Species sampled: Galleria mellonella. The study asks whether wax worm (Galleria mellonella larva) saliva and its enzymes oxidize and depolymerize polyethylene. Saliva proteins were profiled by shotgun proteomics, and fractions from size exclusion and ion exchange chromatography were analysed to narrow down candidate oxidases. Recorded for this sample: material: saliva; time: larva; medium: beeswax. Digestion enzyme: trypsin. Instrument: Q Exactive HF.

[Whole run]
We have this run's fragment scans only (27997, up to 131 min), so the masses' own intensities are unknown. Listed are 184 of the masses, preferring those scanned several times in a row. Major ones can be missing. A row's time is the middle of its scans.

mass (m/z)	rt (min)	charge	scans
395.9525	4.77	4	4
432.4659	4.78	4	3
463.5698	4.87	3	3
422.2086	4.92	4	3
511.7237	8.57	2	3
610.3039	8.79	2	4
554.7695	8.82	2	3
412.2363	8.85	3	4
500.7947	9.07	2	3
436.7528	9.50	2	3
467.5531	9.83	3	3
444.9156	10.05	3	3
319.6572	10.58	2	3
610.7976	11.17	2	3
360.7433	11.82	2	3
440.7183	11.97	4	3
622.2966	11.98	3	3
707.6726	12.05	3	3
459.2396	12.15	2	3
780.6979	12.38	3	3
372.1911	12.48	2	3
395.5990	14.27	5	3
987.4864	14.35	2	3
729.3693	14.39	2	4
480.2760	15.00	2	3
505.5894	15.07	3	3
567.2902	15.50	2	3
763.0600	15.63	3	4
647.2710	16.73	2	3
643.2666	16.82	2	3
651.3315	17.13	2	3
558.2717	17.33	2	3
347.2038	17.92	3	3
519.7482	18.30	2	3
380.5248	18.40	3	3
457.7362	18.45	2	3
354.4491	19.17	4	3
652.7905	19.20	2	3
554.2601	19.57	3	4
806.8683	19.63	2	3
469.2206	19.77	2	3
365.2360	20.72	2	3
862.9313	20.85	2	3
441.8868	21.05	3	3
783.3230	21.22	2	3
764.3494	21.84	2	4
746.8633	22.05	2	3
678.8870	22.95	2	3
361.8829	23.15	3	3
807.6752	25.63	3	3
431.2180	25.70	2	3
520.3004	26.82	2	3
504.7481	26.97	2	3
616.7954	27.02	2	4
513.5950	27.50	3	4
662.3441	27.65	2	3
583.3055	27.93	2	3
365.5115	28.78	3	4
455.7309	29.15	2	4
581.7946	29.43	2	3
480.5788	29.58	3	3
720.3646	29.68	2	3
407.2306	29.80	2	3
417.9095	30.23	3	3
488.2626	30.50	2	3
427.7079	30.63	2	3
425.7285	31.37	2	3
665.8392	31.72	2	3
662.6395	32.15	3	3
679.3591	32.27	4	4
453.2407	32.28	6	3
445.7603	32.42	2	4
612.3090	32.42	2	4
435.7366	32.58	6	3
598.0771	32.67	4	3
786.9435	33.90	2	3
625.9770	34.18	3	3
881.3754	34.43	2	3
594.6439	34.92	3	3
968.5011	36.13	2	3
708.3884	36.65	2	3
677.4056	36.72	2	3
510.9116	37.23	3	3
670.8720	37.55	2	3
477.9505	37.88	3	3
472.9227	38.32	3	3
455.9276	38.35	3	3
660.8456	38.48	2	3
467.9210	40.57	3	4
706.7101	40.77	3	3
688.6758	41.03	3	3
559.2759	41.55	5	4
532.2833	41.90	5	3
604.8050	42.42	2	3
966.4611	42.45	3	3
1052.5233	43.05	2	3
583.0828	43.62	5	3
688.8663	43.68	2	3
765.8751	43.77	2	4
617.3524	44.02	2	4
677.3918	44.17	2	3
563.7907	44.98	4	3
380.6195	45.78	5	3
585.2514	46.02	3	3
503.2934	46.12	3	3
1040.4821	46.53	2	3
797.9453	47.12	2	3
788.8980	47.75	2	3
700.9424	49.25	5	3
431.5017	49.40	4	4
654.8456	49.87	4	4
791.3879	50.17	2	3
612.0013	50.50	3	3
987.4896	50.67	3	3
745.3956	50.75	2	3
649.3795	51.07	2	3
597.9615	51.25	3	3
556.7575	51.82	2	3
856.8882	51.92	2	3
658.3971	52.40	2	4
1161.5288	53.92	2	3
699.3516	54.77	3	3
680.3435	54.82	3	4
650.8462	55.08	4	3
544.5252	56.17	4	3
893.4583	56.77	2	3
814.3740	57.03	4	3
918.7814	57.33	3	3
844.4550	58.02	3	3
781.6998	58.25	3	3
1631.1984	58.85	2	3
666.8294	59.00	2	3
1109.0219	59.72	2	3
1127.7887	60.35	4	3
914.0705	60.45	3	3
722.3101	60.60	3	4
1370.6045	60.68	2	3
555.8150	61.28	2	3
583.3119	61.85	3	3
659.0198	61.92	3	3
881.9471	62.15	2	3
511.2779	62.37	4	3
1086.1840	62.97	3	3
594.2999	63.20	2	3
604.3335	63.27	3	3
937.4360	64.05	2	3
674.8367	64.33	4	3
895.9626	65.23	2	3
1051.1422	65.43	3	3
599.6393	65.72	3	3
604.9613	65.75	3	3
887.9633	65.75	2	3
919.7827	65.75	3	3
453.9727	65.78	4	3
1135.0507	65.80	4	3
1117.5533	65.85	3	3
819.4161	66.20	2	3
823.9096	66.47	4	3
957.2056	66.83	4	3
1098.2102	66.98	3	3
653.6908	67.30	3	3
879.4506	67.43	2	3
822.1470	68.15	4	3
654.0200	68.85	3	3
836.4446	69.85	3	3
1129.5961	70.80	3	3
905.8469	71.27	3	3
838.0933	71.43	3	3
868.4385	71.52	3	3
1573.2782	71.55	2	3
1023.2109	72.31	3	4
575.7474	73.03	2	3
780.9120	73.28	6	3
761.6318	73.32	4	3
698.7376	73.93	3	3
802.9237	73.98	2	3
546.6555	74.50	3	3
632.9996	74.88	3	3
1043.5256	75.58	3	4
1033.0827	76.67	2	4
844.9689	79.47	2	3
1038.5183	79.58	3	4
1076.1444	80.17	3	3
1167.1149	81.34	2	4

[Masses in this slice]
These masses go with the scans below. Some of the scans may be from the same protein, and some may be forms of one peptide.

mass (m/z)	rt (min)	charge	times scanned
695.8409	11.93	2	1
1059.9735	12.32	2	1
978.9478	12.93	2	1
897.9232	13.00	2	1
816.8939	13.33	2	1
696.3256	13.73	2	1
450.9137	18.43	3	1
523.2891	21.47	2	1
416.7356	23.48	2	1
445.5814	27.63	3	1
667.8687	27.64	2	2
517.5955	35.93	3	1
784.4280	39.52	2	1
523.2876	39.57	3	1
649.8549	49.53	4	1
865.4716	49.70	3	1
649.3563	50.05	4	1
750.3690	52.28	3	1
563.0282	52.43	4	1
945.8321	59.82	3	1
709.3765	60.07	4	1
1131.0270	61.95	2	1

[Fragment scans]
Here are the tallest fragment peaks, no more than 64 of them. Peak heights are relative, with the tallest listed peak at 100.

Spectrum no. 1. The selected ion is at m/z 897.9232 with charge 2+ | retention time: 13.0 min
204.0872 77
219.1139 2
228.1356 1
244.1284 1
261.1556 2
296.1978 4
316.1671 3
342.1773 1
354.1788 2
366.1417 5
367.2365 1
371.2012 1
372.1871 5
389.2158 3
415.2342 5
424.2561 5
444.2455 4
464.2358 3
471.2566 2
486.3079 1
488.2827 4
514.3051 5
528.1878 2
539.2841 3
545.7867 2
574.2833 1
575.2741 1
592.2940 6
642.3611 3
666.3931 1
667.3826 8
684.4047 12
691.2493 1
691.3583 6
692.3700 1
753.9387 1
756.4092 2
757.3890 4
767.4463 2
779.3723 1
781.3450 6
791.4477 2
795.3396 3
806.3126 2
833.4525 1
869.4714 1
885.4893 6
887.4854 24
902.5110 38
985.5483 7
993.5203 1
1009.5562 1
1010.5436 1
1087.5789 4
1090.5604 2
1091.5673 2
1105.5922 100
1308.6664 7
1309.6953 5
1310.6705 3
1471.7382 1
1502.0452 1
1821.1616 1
Candidates:
  AFPVVQN(+892.32)K (90%)
Source protein: Carboxylic ester hydrolase (LOC113509382, A0ABM3MDG1)
Peak labels: ox HexNAc = 204.0872, b2+ = 219.1139, VQ internal = 228.1356, y2-NH3+ = 244.1284, y2+ = 261.1556, PVV internal = 296.1978, b3+ = 316.1671, VQN internal = 342.1773, ox HexHexNAc = 366.1417, y3-NH3+ = 372.1871, y3+ = 389.2158, b4+ = 415.2342, PVVQ internal = 424.2561, y4-NH3+ = 471.2566, a5+ = 486.3079, y4+ = 488.2827, b5+ = 514.3051, ox Hex2HexNAc = 528.1878, b6+ = 642.3611, y6-NH3+ = 667.3826, y6+ = 684.4047, b7+ = 756.4092, Y0+ = 902.5110, Y1+ = 1105.5922, Y2+ = 1308.6664

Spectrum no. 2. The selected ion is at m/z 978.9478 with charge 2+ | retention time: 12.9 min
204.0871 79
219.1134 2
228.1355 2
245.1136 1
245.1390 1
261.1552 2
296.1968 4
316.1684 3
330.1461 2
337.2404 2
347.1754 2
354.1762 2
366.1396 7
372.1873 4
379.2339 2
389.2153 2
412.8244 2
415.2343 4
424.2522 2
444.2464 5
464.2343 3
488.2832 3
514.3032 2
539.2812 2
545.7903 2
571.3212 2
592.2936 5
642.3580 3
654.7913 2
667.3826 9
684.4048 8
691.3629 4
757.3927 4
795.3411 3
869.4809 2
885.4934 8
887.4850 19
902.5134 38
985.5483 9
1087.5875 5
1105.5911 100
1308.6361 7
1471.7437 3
Candidates:
  AFPVVQN(+1054.37)K (90%)
Source protein: Carboxylic ester hydrolase (LOC113509382, A0ABM3MDG1)
Peak labels: ox HexNAc = 204.0871, b2+ = 219.1134, VQ internal = 228.1355, y2+ = 261.1552, PVV internal = 296.1968, b3+ = 316.1684, ox HexHexNAc = 366.1396, y3-NH3+ = 372.1873, y3+ = 389.2153, b4+ = 415.2343, y4+ = 488.2832, b5+ = 514.3032, b6+ = 642.3580, y6-NH3+ = 667.3826, y6+ = 684.4048, Y0+ = 902.5134, Y1+ = 1105.5911

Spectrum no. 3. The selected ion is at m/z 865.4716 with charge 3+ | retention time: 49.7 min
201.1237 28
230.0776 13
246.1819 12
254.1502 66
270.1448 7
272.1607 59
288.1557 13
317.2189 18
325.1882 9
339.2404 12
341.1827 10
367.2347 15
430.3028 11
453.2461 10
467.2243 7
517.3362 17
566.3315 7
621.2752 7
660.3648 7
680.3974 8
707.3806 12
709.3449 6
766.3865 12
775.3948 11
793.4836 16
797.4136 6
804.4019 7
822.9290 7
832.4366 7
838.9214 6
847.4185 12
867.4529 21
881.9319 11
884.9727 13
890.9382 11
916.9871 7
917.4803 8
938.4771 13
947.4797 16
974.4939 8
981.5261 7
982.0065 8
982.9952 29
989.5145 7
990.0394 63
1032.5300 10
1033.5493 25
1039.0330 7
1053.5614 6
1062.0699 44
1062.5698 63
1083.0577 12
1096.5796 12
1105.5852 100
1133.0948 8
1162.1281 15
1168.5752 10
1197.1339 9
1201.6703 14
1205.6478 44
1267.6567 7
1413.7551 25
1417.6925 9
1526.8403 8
Candidates:
  AISISGSPINQLPDRHDLYSLAVK (99%)
Source protein: Carboxylic ester hydrolase (LOC113509382, A0ABM3MDG1)
Peak labels: IS internal = 201.1237, y2+ = 246.1819, b3-H2O+ = 254.1502, SIS-H2O internal = 270.1448, b3+ = 272.1607, SIS internal = 288.1557, y3+ = 317.2189, PIN internal = 325.1882, b4-H2O+ = 367.2347, y4+ = 430.3028, PINQ internal = 453.2461, y5+ = 517.3362, PINQL internal = 566.3315, PDRHD internal = 621.2752, y6+ = 680.3974, y12++ = 707.3806, y7+ = 793.4836, y15++ = 884.9727, y17-NH3++ = 981.5261, y17++ = 990.0394, y18++ = 1033.5493, y19-NH3++ = 1053.5614, y19++ = 1062.0699, y19++ M+1 = 1062.5698, b20++ = 1083.0577, y20-H2O++ = 1096.5796, y20++ = 1105.5852, y21++ = 1162.1281, y22-NH3++ = 1197.1339, y10+ = 1201.6703, y22++ = 1205.6478, y12+ = 1413.7551, y13+ = 1526.8403

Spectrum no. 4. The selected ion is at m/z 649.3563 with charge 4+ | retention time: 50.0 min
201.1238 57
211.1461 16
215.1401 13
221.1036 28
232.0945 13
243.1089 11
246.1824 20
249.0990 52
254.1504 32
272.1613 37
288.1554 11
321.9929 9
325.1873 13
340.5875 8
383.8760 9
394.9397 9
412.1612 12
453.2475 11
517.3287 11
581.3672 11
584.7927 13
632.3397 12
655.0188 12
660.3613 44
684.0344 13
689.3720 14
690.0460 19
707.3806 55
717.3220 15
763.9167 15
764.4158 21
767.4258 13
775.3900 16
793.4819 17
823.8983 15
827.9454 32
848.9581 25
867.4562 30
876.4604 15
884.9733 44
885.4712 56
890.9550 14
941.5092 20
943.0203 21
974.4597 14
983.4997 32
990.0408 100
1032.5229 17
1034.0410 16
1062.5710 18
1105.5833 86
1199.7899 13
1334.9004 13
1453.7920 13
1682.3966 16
Same neutral mass as scan 3, at another charge and at about the same time. Shared peaks include that scan's b3+, y2+, y5+, y7+, y12++, y15++, y17++ and y20++.
Candidates:
  AISISGSPINQLPDRHDLYSLAVK (99%)
Source protein: Carboxylic ester hydrolase (LOC113509382, A0ABM3MDG1)
Peak labels: IS internal = 201.1238, PI internal = 211.1461, SGS internal = 232.0945, NQ internal = 243.1089, y2+ = 246.1824, b3-H2O+ = 254.1504, b3+ = 272.1613, SIS internal = 288.1554, PIN internal = 325.1873, PINQ internal = 453.2475, y5+ = 517.3287, y17+++ = 660.3613, y18+++ = 689.3720, y12++ = 707.3806, y13++ = 763.9167, y13++ M+1 = 764.4158, y7+ = 793.4819, y14++ = 827.9454, y15-NH3++ = 876.4604, y15++ = 884.9733, y15++ M+1 = 885.4712, y16++ = 941.5092, y17++ = 990.0408, y20++ = 1105.5833

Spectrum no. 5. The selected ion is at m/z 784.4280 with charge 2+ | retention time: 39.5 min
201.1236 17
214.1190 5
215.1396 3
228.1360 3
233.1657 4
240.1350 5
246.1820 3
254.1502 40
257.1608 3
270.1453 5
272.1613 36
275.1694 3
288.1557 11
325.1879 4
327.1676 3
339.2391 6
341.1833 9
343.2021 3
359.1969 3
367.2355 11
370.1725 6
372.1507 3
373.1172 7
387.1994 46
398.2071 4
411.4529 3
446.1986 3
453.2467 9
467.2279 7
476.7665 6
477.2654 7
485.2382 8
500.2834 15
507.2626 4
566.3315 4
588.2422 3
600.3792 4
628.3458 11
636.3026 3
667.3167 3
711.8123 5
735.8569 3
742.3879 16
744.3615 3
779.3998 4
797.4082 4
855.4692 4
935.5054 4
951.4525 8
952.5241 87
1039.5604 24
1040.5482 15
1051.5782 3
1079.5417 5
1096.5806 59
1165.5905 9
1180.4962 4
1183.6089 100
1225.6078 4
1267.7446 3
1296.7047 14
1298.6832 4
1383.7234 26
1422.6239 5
Relative to scan 3, this peptide measures about 1026.55 Da lighter. The peaks in common include that scan's b3+. Shifted by that mass, divided by the ion's charge: that scan's y12+ to 387.1994 (y3+ here), y13+ to 500.2834 (y4+ here), y17++ to 476.7665 (y8++ here).
Candidates:
  AISISGSPINQLPDR (99%)
Source protein: Carboxylic ester hydrolase (LOC113509382, A0ABM3MDG1)
Peak labels: IS internal = 201.1236, IN internal = 228.1360, b3-H2O+ = 254.1502, SIS-H2O internal = 270.1453, b3+ = 272.1613, SIS internal = 288.1557, PIN internal = 325.1879, b4-H2O+ = 367.2355, y3-NH3+ = 370.1725, y3+ = 387.1994, PINQ internal = 453.2467, y8++ = 476.7665, y8++ M+1 = 477.2654, y4+ = 500.2834, PINQL internal = 566.3315, y5+ = 628.3458, y6+ = 742.3879, y7+ = 855.4692, y8-NH3+ = 935.5054, y8+ = 952.5241, y9+ = 1039.5604, y10-NH3+ = 1079.5417, y10+ = 1096.5806, y11-H2O+ = 1165.5905, y11+ = 1183.6089, y12+ = 1296.7047, y13+ = 1383.7234

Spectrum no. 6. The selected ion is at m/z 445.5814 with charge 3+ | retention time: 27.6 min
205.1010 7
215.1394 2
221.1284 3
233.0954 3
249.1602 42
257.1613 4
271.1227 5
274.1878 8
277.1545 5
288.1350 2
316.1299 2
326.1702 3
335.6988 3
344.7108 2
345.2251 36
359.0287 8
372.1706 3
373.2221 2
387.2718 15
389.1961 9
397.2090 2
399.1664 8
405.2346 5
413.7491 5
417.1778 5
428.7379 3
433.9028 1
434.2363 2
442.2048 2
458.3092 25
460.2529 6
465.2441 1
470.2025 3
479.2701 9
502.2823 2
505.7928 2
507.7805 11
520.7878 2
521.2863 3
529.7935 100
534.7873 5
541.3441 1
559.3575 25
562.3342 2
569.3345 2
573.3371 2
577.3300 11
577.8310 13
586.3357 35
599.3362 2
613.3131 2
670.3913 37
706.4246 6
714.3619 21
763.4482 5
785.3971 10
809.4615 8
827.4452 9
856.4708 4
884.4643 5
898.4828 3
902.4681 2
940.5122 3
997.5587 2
Candidates:
  YLTMRPIDAVR (99%)
Source protein: Carboxylic ester hydrolase (LOC113509382, A0ABM3MDG1)
Peak labels: TM-CO internal = 205.1010, LT internal = 215.1394, TM internal = 233.0954, a2+ = 249.1602, y2-NH3+ = 257.1613, y2+ = 274.1878, b2+ = 277.1545, PID internal = 326.1702, y6++ = 335.6988, y3+ = 345.2251, TMR internal = 389.1961, PIDA internal = 397.2090, y7-NH3++ = 405.2346, y7++ = 413.7491, y4+ = 460.2529, y8++ = 479.2701, LTMR internal = 502.2823, y9-H2O++ = 520.7878, y9++ = 529.7935, y5+ = 573.3371, y10-H2O++ = 577.3300, y10-H2O++ M+1 = 577.8310, y10++ = 586.3357, y6+ = 670.3913, y7-NH3+ = 809.4615, y8-NH3+ = 940.5122

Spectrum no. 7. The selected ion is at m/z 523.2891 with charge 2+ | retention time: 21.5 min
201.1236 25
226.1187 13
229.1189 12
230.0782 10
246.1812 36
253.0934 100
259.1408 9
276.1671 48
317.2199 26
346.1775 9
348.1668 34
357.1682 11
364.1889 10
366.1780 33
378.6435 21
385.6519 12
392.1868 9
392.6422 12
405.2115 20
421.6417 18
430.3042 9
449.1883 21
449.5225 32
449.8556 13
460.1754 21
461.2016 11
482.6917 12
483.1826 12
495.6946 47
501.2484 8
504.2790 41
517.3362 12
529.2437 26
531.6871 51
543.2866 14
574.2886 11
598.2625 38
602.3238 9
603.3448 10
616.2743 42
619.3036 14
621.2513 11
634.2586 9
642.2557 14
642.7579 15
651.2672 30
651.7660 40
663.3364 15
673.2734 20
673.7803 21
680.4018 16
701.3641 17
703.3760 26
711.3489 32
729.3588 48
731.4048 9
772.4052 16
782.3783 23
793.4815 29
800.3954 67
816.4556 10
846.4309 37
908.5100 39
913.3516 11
Against scan 3, this peptide measures about 1548.83 Da lighter. Shared peaks include that scan's y2+, y3+, y4+, y5+, y6+ and y7+.
Candidates:
  HDLYSLAVK (99%)
Source protein: Carboxylic ester hydrolase (LOC113509382, A0ABM3MDG1)
Peak labels: SL internal = 201.1236, DL internal = 229.1189, y2+ = 246.1812, b2+ = 253.0934, y3+ = 317.2199, LYS-H2O internal = 346.1775, b3-H2O+ = 348.1668, LYS internal = 364.1889, b3+ = 366.1780, y4+ = 430.3042, a4+ = 501.2484, y5+ = 517.3362, b4+ = 529.2437, b5-H2O+ = 598.2625, b5+ = 616.2743, y6+ = 680.4018, a6+ = 701.3641, b6-H2O+ = 711.3489, b6+ = 729.3588, a7+ = 772.4052, b7-H2O+ = 782.3783, y7+ = 793.4815, b7+ = 800.3954, y8+ = 908.5100

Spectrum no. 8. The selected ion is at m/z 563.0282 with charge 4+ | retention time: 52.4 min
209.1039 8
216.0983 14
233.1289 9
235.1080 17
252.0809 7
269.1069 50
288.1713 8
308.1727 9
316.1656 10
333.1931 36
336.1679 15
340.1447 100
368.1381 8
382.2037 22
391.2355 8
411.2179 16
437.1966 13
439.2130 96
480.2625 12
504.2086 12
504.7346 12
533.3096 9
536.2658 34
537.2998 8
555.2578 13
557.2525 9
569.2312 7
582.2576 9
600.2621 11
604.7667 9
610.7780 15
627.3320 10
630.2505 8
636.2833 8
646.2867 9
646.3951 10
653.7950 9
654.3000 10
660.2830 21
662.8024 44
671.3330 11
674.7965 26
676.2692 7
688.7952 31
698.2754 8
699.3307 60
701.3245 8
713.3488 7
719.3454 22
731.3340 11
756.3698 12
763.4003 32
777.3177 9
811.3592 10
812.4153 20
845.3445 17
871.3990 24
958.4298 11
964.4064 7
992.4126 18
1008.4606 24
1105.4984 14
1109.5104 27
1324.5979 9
Candidates:
  MHAVPYIISQTHDEFFWK (99%)
Source protein: Carboxylic ester hydrolase (LOC113509382, A0ABM3MDG1)
Peak labels: HA internal = 209.1039, SQ internal = 216.0983, b2+ = 269.1069, HAV internal = 308.1727, y2-NH3+ = 316.1656, y2+ = 333.1931, b3+ = 340.1447, a4+ = 411.2179, b4+ = 439.2130, y3+ = 480.2625, y7++ = 504.7346, b5+ = 536.2658, y8++ = 555.2578, y9-NH3++ = 610.7780, y4+ = 627.3320, y10-H2O++ = 653.7950, y10-H2O++ M+1 = 654.3000, y10++ = 662.8024, a6+ = 671.3330, b6+ = 699.3307, y11++ = 719.3454, y5+ = 756.3698, b7+ = 812.4153, y6+ = 871.3990, y7+ = 1008.4606, y8+ = 1109.5104, y10+ = 1324.5979

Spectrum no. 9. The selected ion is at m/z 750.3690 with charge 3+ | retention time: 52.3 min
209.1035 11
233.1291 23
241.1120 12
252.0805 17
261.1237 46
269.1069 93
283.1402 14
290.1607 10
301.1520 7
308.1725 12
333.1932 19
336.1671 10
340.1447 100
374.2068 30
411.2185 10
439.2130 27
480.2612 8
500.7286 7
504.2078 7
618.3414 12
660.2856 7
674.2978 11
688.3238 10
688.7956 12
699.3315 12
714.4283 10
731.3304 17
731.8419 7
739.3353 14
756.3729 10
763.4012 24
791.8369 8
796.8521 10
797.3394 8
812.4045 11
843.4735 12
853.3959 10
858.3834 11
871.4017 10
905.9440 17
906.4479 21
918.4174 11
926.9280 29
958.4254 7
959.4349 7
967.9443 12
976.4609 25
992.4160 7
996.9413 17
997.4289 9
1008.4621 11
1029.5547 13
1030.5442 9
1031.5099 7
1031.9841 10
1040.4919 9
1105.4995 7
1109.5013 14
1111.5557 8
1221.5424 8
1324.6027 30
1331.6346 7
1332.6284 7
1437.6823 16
The same neutral mass as scan 8, at another charge and at about the same time. Recurring here: that scan's b6+, y2+, y3+, y5+, y6+, y7+, y8+ and y10+.
Candidates:
  MHAVPYIISQTHDEFFWK (99%)
Source protein: Carboxylic ester hydrolase (LOC113509382, A0ABM3MDG1)
Peak labels: HA internal = 209.1035, PY-CO internal = 233.1291, a2+ = 241.1120, PY internal = 261.1237, b2+ = 269.1069, HAV internal = 308.1725, y2+ = 333.1932, b3+ = 340.1447, PYI internal = 374.2068, a4+ = 411.2185, b4+ = 439.2130, y3+ = 480.2612, b6+ = 699.3315, y5+ = 756.3729, y6-H2O+ = 853.3959, y6+ = 871.4017, y14++ = 905.9440, y14++ M+1 = 906.4479, y7+ = 1008.4621, y8+ = 1109.5013, y10+ = 1324.6027, y11+ = 1437.6823

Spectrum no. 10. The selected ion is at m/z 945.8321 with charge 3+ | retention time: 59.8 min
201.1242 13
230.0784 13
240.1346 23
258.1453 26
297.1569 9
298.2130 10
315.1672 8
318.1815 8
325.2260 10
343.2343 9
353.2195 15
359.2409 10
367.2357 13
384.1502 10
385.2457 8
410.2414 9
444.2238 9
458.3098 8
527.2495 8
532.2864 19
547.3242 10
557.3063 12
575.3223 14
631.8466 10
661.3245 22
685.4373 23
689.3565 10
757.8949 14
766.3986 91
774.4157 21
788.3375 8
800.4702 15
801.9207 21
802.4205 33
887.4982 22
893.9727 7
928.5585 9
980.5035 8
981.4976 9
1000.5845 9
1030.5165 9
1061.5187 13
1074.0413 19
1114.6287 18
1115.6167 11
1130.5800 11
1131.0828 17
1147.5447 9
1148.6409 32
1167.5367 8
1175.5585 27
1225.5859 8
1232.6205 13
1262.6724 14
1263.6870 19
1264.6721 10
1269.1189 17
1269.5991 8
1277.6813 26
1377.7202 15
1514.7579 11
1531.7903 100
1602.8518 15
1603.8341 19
Candidates:
  LGSLGFLSTGDALAPGNN(+0.98)GYKDQVVALR selected as M+1 (50%)
  LGSLGFLSTGDALAPGN(+0.98)NGYKDQVVALR selected as M+1 (40%)
Source protein: Carboxylic ester hydrolase (LOC113509382, A0ABM3MDG1)
Peak labels (best match): SL internal = 201.1242, NN(+0.98) internal = 230.0784, b3-H2O+ = 240.1346, b3+ = 258.1453, GSLG internal = 315.1672, LGF internal = 318.1815, b4-H2O+ = 353.2195, y3+ = 359.2409, PGNN(+0.98) internal = 384.1502, b5-H2O+ = 410.2414, y4+ = 458.3098, a6+ = 547.3242, b6-H2O+ = 557.3063, b6+ = 575.3223, y6+ = 685.4373, y12++ = 689.3565, y14-NH3++ = 757.8949, y14++ = 766.3986, y7+ = 800.4702, y15++ = 801.9207, y15++ M+1 = 802.4205, y17++ = 893.9727, y8+ = 928.5585, y20++ = 1030.5165, y21++ = 1074.0413, y22++ = 1130.5800, y22++ M+1 = 1131.0828, y10+ = 1148.6409, y24++ = 1232.6205, y11+ = 1263.6870, y12+ = 1377.7202, y14-NH3+ = 1514.7579, y14+ = 1531.7903, y15+ = 1602.8518

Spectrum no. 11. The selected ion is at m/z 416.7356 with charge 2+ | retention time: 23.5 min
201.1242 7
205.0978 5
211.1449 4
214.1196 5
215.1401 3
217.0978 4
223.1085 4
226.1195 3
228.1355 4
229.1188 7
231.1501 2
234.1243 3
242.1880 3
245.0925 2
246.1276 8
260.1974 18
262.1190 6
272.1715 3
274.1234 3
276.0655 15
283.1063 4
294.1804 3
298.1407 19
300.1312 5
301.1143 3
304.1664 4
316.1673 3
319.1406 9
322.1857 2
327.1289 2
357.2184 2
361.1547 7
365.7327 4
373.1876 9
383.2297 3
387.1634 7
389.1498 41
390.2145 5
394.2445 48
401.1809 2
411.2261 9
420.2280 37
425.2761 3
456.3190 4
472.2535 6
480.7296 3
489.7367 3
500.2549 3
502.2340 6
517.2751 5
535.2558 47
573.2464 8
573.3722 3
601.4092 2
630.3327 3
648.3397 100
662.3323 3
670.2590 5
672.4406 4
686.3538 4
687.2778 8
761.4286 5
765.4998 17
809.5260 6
Candidates:
  AIIDC(+57.02)LK (95%)
Source protein: Carboxylic ester hydrolase (LOC113509382, A0ABM3MDG1)
Peak labels: y2-H2O+ = 242.1880, y2+ = 260.1974, IDC(+57.02) internal = 389.1498, y3+ = 420.2280, IIDC(+57.02) internal = 502.2340, y4+ = 535.2558, y5-H2O+ = 630.3327, y5+ = 648.3397, b6+ = 686.3538, y6+ = 761.4286

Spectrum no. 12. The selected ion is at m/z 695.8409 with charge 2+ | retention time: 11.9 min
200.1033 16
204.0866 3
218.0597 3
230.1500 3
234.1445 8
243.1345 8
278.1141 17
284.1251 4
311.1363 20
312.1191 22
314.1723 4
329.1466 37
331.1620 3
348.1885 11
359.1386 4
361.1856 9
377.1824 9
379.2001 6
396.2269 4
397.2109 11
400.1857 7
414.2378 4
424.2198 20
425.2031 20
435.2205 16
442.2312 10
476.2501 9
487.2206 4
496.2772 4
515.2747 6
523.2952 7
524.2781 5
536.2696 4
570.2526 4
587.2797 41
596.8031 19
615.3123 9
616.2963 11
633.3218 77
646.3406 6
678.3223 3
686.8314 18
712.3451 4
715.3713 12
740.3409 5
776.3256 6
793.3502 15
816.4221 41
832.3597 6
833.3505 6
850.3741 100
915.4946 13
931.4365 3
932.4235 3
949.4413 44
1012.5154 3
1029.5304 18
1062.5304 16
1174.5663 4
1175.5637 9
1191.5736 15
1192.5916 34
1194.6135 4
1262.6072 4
Candidates:
  QAELVGC(+57.02)PTSNSK (99%)
Source protein: Carboxylic ester hydrolase (LOC113509382, A0ABM3MDG1)
Peak labels: b2+ = 200.1033, GC(+57.02) internal = 218.0597, y2+ = 234.1445, EL internal = 243.1345, b3-H2O+ = 311.1363, b3-NH3+ = 312.1191, AEL internal = 314.1723, b3+ = 329.1466, y3-NH3+ = 331.1620, y3+ = 348.1885, C(+57.02)PT internal = 359.1386, PTSN internal = 400.1857, a4+ = 414.2378, b4-H2O+ = 424.2198, b4-NH3+ = 425.2031, y4+ = 435.2205, b4+ = 442.2312, b5-NH3+ = 524.2781, y5+ = 536.2696, y11-H2O++ = 587.2797, y6-H2O+ = 615.3123, y6-NH3+ = 616.2963, y6+ = 633.3218, precursor-H2O++ = 686.8314, b7-H2O+ = 740.3409, y7-NH3+ = 776.3256, y7+ = 793.3502, y8-H2O+ = 832.3597, y8-NH3+ = 833.3505, y8+ = 850.3741, y9-H2O+ = 931.4365, y9-NH3+ = 932.4235, y9+ = 949.4413, y10+ = 1062.5304, y11+ = 1191.5736, y12+ = 1262.6072
Further peaks fit a co-eluting peptide: VVYNVTKPEGER [z=2] - y3+ = 361.1856, b4+ = 476.2501, y6+ = 715.3713, y7+ = 816.4221, y8+ = 915.4946, y9+ = 1029.5304, y10+ = 1192.5916

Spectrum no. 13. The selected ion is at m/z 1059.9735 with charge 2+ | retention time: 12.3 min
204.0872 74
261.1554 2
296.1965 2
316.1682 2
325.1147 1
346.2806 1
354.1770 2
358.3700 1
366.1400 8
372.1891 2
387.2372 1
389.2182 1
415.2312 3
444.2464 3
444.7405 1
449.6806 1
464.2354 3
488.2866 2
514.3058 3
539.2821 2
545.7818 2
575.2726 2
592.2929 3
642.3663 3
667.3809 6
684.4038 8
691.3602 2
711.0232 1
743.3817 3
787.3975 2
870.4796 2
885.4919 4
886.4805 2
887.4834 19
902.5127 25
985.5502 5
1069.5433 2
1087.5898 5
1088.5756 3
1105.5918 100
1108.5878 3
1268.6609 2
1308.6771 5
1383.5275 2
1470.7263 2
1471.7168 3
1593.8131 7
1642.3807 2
Candidates:
  AFPVVQN(+1216.42)K (90%)
Source protein: Carboxylic ester hydrolase (LOC113509382, A0ABM3MDG1)
Peak labels: ox HexNAc = 204.0872, y2+ = 261.1554, PVV internal = 296.1965, b3+ = 316.1682, ox HexHexNAc = 366.1400, y3-NH3+ = 372.1891, y3+ = 389.2182, b4+ = 415.2312, y4+ = 488.2866, b5+ = 514.3058, b6+ = 642.3663, y6-NH3+ = 667.3809, y6+ = 684.4038, Y0+ = 902.5127, Y1+ = 1105.5918, Y2+ = 1308.6771, Y3+ = 1470.7263

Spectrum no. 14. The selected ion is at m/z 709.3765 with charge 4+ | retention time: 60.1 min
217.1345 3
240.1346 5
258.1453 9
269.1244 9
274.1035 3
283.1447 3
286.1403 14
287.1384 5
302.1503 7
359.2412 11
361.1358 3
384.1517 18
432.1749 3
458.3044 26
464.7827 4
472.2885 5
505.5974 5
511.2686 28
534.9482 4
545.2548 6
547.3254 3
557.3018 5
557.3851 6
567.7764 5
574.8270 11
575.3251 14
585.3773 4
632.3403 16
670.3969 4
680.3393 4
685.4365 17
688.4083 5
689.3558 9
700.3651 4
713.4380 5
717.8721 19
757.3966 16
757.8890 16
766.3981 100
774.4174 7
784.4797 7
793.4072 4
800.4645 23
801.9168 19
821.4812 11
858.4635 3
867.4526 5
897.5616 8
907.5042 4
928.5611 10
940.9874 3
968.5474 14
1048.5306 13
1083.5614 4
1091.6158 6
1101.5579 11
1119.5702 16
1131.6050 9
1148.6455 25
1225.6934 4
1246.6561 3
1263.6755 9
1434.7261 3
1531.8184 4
Candidates:
  LGSLGFLSTGDALAPGNN(+0.98)GYKDQVVALR (99%)
Source protein: Carboxylic ester hydrolase (LOC113509382, A0ABM3MDG1)
Peak labels: b3-H2O+ = 240.1346, b3+ = 258.1453, PGN internal = 269.1244, TGD internal = 274.1035, y3+ = 359.2412, STGD internal = 361.1358, PGNN(+0.98) internal = 384.1517, y4+ = 458.3044, y8++ = 464.7827, y14+++ = 511.2686, y15+++ = 534.9482, a6+ = 547.3254, y10++ = 574.8270, b6+ = 575.3251, y11++ = 632.3403, b7-H2O+ = 670.3969, y6+ = 685.4365, b7+ = 688.4083, y12++ = 689.3558, y13++ = 717.8721, y14-H2O++ = 757.3966, y14-NH3++ = 757.8890, y14++ = 766.3981, y15-NH3++ = 793.4072, y7+ = 800.4645, y15++ = 801.9168, y16++ = 858.4635, y8+ = 928.5611, b11+ = 1048.5306, y9+ = 1091.6158, b12-H2O+ = 1101.5579, b12+ = 1119.5702, y10+ = 1148.6455, y11-NH3+ = 1246.6561, y11+ = 1263.6755, y13+ = 1434.7261

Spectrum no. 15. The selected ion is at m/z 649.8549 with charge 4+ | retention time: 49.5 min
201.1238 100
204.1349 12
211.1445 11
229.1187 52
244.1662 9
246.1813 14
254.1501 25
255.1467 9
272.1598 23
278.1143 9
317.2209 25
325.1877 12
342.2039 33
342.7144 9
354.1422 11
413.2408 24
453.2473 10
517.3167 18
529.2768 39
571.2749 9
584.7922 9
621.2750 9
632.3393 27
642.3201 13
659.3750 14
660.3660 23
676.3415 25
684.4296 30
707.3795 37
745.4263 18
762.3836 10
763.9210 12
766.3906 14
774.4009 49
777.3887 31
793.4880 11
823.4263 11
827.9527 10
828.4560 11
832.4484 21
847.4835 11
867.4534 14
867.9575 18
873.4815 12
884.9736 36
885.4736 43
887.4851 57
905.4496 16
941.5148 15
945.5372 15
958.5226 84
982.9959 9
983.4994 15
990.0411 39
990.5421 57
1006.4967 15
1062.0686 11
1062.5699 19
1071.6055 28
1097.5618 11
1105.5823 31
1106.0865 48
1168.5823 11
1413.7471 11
Candidates:
  AISISGSPINQLPDRHDLYSLAVK selected as M+2 (98%)
Source protein: Carboxylic ester hydrolase (LOC113509382, A0ABM3MDG1)
Peak labels: a3+ = 244.1662, y2+ = 246.1813, b3-H2O+ = 254.1501, b3+ = 272.1598, y3+ = 317.2209, PIN internal = 325.1877, PINQ internal = 453.2473, PDRHD internal = 621.2750, y17+++ = 660.3660, y12++ = 707.3795, y13++ = 763.9210, y7+ = 793.4880, y14++ = 827.9527, y14++ M+1 = 828.4560, y15++ = 884.9736, y15++ M+1 = 885.4736, y16++ = 941.5148, y17++ = 990.0411, y17++ M+1 = 990.5421, y19++ = 1062.0686, y19++ M+1 = 1062.5699, y20++ = 1105.5823, y20++ M+1 = 1106.0865, y12+ = 1413.7471

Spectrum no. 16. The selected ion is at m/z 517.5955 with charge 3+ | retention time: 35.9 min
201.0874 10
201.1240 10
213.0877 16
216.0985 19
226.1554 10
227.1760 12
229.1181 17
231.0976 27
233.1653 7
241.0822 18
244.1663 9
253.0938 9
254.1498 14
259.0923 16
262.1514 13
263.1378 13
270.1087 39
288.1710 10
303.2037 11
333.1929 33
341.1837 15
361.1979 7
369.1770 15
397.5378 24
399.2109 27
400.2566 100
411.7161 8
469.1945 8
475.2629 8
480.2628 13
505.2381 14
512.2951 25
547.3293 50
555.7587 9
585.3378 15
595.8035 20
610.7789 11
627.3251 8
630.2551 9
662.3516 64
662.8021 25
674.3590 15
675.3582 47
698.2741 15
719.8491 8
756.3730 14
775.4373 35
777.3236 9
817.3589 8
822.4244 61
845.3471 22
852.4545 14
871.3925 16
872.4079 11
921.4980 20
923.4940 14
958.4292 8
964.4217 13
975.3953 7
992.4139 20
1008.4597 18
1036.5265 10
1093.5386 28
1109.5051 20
Against scan 8, this peptide measures about 698.32 Da lighter. Recurring here: scan 8's y2+, y3+, y4+, y5+, y6+, y7+, y8+ and y10++.
Candidates:
  IISQTHDEFFWK (99%)
Source protein: Carboxylic ester hydrolase (LOC113509382, A0ABM3MDG1)
Peak labels: b2+ = 227.1760, y2+ = 333.1929, y3+ = 480.2628, y9-NH3++ = 610.7789, y4+ = 627.3251, y10++ = 662.8021, y5+ = 756.3730, y6+ = 871.3925, y7+ = 1008.4597, y8+ = 1109.5051

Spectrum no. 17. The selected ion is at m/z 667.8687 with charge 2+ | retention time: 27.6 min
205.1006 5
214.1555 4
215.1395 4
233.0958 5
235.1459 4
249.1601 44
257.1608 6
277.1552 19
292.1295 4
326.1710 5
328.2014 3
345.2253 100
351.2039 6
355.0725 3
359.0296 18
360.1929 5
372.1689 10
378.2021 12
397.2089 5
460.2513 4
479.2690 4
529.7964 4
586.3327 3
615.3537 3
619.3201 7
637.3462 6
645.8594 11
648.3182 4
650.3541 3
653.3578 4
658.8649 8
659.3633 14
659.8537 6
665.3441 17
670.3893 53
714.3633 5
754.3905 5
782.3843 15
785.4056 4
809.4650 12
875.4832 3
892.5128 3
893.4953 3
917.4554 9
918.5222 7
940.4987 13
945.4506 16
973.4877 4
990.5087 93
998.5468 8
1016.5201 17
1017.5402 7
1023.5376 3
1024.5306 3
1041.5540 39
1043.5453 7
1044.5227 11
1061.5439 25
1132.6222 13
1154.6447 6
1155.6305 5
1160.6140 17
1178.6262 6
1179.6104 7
The same neutral mass as scan 6, in a different charge state and at about the same time. Shared peaks include scan 6's b2+, y3+, y4+, y6+, y8++, y9++ and y10++.
Candidates:
  YLTMRPIDAVR (99%)
Source protein: Carboxylic ester hydrolase (LOC113509382, A0ABM3MDG1)
Peak labels: TM-CO internal = 205.1006, LT internal = 215.1395, TM internal = 233.0958, a2+ = 249.1601, y2-NH3+ = 257.1608, b2+ = 277.1552, PID internal = 326.1710, y3-NH3+ = 328.2014, y3+ = 345.2253, b3-H2O+ = 360.1929, b3+ = 378.2021, PIDA internal = 397.2089, y4+ = 460.2513, y8++ = 479.2690, y9++ = 529.7964, y10++ = 586.3327, a5+ = 637.3462, b5-NH3+ = 648.3182, y6-NH3+ = 653.3578, precursor-H2O++ = 658.8649, b5+ = 665.3441, y6+ = 670.3893, y7-NH3+ = 809.4650, b7+ = 875.4832, y8-NH3+ = 940.4987, b8-NH3+ = 973.4877, b8+ = 990.5087, y9-NH3+ = 1041.5540, b9-NH3+ = 1044.5227, b9+ = 1061.5439, a10+ = 1132.6222, y10-NH3+ = 1154.6447, b10+ = 1160.6140

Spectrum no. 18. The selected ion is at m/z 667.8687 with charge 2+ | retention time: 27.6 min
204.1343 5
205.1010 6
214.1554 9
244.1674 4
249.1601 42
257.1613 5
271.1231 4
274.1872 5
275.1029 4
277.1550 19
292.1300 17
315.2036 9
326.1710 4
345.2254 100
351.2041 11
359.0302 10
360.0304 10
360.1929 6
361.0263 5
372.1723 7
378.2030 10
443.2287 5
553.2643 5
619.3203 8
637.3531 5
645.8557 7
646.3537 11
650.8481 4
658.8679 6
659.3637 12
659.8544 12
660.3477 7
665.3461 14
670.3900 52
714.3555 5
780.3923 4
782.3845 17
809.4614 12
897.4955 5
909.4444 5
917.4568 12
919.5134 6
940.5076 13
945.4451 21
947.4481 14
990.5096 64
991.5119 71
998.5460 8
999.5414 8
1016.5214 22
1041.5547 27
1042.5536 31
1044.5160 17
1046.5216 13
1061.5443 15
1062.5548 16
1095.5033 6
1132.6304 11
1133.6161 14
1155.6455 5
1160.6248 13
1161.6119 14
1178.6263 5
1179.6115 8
The same precursor as scan 17 and at about the same time. Shared peaks include scan 17's b2+, b3+, b5+, b8+, b9+, b10+, y3+ and y6+.
Candidates:
  YLTMRPIDAVR (99%)
Source protein: Carboxylic ester hydrolase (LOC113509382, A0ABM3MDG1)
Peak labels: a2+ = 249.1601, y2-NH3+ = 257.1613, y2+ = 274.1872, b2+ = 277.1550, PID internal = 326.1710, y3+ = 345.2254, b3-H2O+ = 360.1929, b3+ = 378.2030, y4-NH3+ = 443.2287, a5+ = 637.3531, precursor-H2O++ = 658.8679, b5+ = 665.3461, y6+ = 670.3900, y7-NH3+ = 809.4614, y8-NH3+ = 940.5076, b8+ = 990.5096, b8+ M+1 = 991.5119, y9-NH3+ = 1041.5547, y9-NH3+ M+1 = 1042.5536, b9-NH3+ = 1044.5160, b9+ = 1061.5443, b9+ M+1 = 1062.5548, b10+ = 1160.6248

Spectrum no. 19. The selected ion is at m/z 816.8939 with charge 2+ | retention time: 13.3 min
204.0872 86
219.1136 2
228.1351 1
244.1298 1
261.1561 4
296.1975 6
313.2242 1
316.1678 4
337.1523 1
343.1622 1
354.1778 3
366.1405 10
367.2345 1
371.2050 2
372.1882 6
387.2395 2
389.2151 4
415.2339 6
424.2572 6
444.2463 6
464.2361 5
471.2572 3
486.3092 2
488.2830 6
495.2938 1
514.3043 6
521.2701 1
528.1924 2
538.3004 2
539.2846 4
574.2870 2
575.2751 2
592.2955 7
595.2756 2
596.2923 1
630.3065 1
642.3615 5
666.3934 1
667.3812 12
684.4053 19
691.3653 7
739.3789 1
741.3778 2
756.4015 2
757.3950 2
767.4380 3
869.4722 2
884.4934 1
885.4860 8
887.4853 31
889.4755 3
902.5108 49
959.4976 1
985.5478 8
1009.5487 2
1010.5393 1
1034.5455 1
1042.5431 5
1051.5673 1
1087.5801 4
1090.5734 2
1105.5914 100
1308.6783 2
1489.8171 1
Candidates:
  AFPVVQN(+730.26)K (90%)
Source protein: Carboxylic ester hydrolase (LOC113509382, A0ABM3MDG1)
Peak labels: ox HexNAc = 204.0872, b2+ = 219.1136, VQ internal = 228.1351, y2-NH3+ = 244.1298, y2+ = 261.1561, PVV internal = 296.1975, b3+ = 316.1678, ox HexHexNAc = 366.1405, y3-H2O+ = 371.2050, y3-NH3+ = 372.1882, a4+ = 387.2395, y3+ = 389.2151, b4+ = 415.2339, PVVQ internal = 424.2572, y4-NH3+ = 471.2572, a5+ = 486.3092, y4+ = 488.2830, b5+ = 514.3043, ox Hex2HexNAc = 528.1924, PVVQN internal = 538.3004, b6+ = 642.3615, y6-NH3+ = 667.3812, y6+ = 684.4053, b7-NH3+ = 739.3789, b7+ = 756.4015, Y0+ = 902.5108, Y1+ = 1105.5914, Y2+ = 1308.6783

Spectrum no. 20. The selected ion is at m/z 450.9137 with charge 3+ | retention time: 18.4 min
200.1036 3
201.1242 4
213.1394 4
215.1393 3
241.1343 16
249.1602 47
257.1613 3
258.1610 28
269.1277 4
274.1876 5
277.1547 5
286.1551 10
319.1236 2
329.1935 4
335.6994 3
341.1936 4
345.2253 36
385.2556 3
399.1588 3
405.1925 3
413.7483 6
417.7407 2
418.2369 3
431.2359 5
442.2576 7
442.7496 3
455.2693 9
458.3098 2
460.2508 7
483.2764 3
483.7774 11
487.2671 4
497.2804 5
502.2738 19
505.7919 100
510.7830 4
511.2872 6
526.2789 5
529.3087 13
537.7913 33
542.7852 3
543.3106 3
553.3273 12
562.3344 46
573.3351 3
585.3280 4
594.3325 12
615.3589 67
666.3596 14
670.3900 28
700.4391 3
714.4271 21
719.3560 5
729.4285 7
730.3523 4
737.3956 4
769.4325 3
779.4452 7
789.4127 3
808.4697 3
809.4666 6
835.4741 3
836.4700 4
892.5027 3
Against scan 17, the neutral mass is about 16.00 Da heavier. The peaks in common include scan 17's b2+, y3+, y4+ and y6+. Shifted by that mass, divided by the ion's charge: scan 17's y8++ to 487.2671, y9++ to 537.7913, y10++ to 594.3325.
Candidates:
  YLTM(+15.99)RPIDAVR (99%)
Source protein: Carboxylic ester hydrolase (LOC113509382, A0ABM3MDG1)
Peak labels: a2+ = 249.1602, y2-NH3+ = 257.1613, y2+ = 274.1876, b2+ = 277.1547, y6++ = 335.6994, y3+ = 345.2253, TM(+15.99)R internal = 405.1925, y7++ = 413.7483, y8-CH4SO++ = 455.2693, y4+ = 460.2508, y8++ = 487.2671, y9-CH4SO++ = 505.7919, y9++ = 537.7913, y10-CH4SO++ = 562.3344, y5+ = 573.3351, y10-H2O++ = 585.3280, y10++ = 594.3325, y6+ = 670.3900, y7-NH3+ = 809.4666
Further peaks fit a co-eluting peptide: WVLAQQR [z=2] - b2+ = 286.1551, y3+ = 431.2359, y4+ = 502.2738, y5+ = 615.3589, y6+ = 714.4271

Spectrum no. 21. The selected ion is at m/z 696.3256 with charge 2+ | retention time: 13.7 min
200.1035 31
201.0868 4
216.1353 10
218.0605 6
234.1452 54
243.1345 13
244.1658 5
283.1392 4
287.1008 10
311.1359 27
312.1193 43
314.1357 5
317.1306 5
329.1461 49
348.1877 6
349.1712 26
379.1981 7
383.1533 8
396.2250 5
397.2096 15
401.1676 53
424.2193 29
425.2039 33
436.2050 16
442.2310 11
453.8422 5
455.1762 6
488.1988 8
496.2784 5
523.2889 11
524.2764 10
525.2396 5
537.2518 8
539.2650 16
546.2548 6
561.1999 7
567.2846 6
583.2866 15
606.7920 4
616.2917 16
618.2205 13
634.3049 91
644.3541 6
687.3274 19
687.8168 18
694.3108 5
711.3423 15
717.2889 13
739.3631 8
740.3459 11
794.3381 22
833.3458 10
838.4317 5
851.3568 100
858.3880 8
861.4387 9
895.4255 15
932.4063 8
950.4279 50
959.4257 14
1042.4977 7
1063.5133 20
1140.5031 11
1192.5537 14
Compared with scan 12, the neutral mass is about 0.97 Da heavier. The peaks in common include that scan's b2+, b3+, b4+ and y2+. Moved by the same mass: scan 12's y5+ to 537.2518, y6+ to 634.3049, y7+ to 794.3381, y8+ to 851.3568, y9+ to 950.4279.
Candidates:
  QAELVGC(+57.02)PTSN(+0.98)SK (90%)
Source protein: Carboxylic ester hydrolase (LOC113509382, A0ABM3MDG1)
Peak labels: b2+ = 200.1035, AE internal = 201.0868, y2-H2O+ = 216.1353, GC(+57.02) internal = 218.0605, y2+ = 234.1452, EL internal = 243.1345, b3-H2O+ = 311.1359, b3-NH3+ = 312.1193, VGC(+57.02) internal = 317.1306, b3+ = 329.1461, y3+ = 349.1712, PTSN(+0.98) internal = 401.1676, b4-H2O+ = 424.2193, b4-NH3+ = 425.2039, y4+ = 436.2050, b4+ = 442.2310, PTSN(+0.98)S internal = 488.1988, b5-H2O+ = 523.2889, b5-NH3+ = 524.2764, y5+ = 537.2518, y6-H2O+ = 616.2917, y6+ = 634.3049, precursor-H2O++ = 687.3274, precursor-NH3++ = 687.8168, b7-H2O+ = 740.3459, y7+ = 794.3381, y8-H2O+ = 833.3458, y8+ = 851.3568, y9+ = 950.4279, y10+ = 1063.5133, b11-H2O+ = 1140.5031, y11+ = 1192.5537

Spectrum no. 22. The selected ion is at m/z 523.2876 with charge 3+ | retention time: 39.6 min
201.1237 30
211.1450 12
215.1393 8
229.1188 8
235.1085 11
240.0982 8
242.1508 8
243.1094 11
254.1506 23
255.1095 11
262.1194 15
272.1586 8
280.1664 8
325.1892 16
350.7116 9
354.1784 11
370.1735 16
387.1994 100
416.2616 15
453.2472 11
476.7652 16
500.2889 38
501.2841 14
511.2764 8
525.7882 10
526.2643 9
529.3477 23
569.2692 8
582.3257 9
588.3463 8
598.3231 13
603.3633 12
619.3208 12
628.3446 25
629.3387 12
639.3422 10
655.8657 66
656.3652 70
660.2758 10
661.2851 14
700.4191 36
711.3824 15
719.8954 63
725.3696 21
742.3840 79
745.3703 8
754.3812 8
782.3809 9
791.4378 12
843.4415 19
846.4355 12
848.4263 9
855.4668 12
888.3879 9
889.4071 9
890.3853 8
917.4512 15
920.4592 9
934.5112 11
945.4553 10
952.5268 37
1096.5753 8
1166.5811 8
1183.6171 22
Same neutral mass as scan 5, at another charge and at about the same time. Recurring here: scan 5's y4+, y5+, y6+, y7+, y8+, y8++, y10+ and y11+.
Candidates:
  AISISGSPINQLPDR (99%)
Source protein: Carboxylic ester hydrolase (LOC113509382, A0ABM3MDG1)
Peak labels: b3-H2O+ = 254.1506, b3+ = 272.1586, PIN internal = 325.1892, y3-NH3+ = 370.1735, y3+ = 387.1994, PINQ internal = 453.2472, y8++ = 476.7652, y4+ = 500.2889, y9-H2O++ = 511.2764, b7-H2O+ = 598.3231, y5+ = 628.3446, y6-NH3+ = 725.3696, y6+ = 742.3840, y7+ = 855.4668, y8-H2O+ = 934.5112, y8+ = 952.5268, y10+ = 1096.5753, y11-NH3+ = 1166.5811, y11+ = 1183.6171

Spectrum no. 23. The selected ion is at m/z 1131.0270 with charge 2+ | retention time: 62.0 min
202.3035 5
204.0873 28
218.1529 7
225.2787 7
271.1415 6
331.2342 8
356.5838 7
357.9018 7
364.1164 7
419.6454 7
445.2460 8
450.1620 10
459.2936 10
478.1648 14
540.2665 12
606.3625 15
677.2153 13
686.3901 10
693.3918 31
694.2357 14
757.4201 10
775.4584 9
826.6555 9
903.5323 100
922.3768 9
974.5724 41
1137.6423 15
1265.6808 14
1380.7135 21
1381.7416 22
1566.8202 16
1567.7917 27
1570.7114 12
Candidates:
  DTM(+15.99)NSEWDQYAPISFQLAK selected as M+1 (90%)
Source protein: Carboxylic ester hydrolase (LOC113509382, A0ABM3MDG1)
Peak labels: y2+ = 218.1529, y3+ = 331.2342, b3+ = 364.1164, YAPI internal = 445.2460, y4+ = 459.2936, b4+ = 478.1648, y5+ = 606.3625, b6-NH3+ = 677.2153, PISFQL internal = 686.3901, y6+ = 693.3918, b6+ = 694.2357, y8+ = 903.5323, y9+ = 974.5724, y10+ = 1137.6423, y11+ = 1265.6808, y12+ = 1380.7135, y13+ = 1566.8202

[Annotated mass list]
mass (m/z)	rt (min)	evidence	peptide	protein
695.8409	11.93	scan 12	QAELVGC(+57.02)PTSNSK	Carboxylic ester hydrolase (A0ABM3MDG1)
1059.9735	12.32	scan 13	AFPVVQN(+1216.42)K	Carboxylic ester hydrolase (A0ABM3MDG1)
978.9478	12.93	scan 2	AFPVVQN(+1054.37)K	Carboxylic ester hydrolase (A0ABM3MDG1)
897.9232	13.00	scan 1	AFPVVQN(+892.32)K	Carboxylic ester hydrolase (A0ABM3MDG1)
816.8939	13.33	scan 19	AFPVVQN(+730.26)K	Carboxylic ester hydrolase (A0ABM3MDG1)
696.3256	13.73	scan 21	QAELVGC(+57.02)PTSN(+0.98)SK	Carboxylic ester hydrolase (A0ABM3MDG1)
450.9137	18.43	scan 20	YLTM(+15.99)RPIDAVR	Carboxylic ester hydrolase (A0ABM3MDG1)
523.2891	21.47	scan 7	HDLYSLAVK	Carboxylic ester hydrolase (A0ABM3MDG1)
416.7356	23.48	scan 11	AIIDC(+57.02)LK	Carboxylic ester hydrolase (A0ABM3MDG1)
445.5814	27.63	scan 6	YLTMRPIDAVR	Carboxylic ester hydrolase (A0ABM3MDG1)
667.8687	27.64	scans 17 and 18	YLTMRPIDAVR	Carboxylic ester hydrolase (A0ABM3MDG1)
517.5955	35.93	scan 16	IISQTHDEFFWK	Carboxylic ester hydrolase (A0ABM3MDG1)
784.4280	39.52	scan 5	AISISGSPINQLPDR	Carboxylic ester hydrolase (A0ABM3MDG1)
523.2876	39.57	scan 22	AISISGSPINQLPDR	Carboxylic ester hydrolase (A0ABM3MDG1)
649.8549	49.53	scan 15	AISISGSPINQLPDRHDLYSLAVK selected as M+2	Carboxylic ester hydrolase (A0ABM3MDG1)
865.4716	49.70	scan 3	AISISGSPINQLPDRHDLYSLAVK	Carboxylic ester hydrolase (A0ABM3MDG1)
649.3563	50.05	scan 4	AISISGSPINQLPDRHDLYSLAVK	Carboxylic ester hydrolase (A0ABM3MDG1)
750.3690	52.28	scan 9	MHAVPYIISQTHDEFFWK	Carboxylic ester hydrolase (A0ABM3MDG1)
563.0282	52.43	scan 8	MHAVPYIISQTHDEFFWK	Carboxylic ester hydrolase (A0ABM3MDG1)
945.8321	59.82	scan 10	LGSLGFLSTGDALAPGNN(+0.98)GYKDQVVALR selected as M+1 (uncertain)	Carboxylic ester hydrolase (A0ABM3MDG1)
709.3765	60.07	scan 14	LGSLGFLSTGDALAPGNN(+0.98)GYKDQVVALR	Carboxylic ester hydrolase (A0ABM3MDG1)
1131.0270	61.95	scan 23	DTM(+15.99)NSEWDQYAPISFQLAK selected as M+1	Carboxylic ester hydrolase (A0ABM3MDG1)

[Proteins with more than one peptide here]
- Scans 1, 2, 3, 4, 5, 6, 7, 8, 9, 10, 11, 12, 13, 14, 15, 16, 17, 18, 19, 20, 21, 22 and 23: 11 peptides of Carboxylic ester hydrolase (LOC113509382, A0ABM3MDG1). These scans cover residues 214-241, 285-328, 366-376, 380-405 and 409-427 of its 611 residues.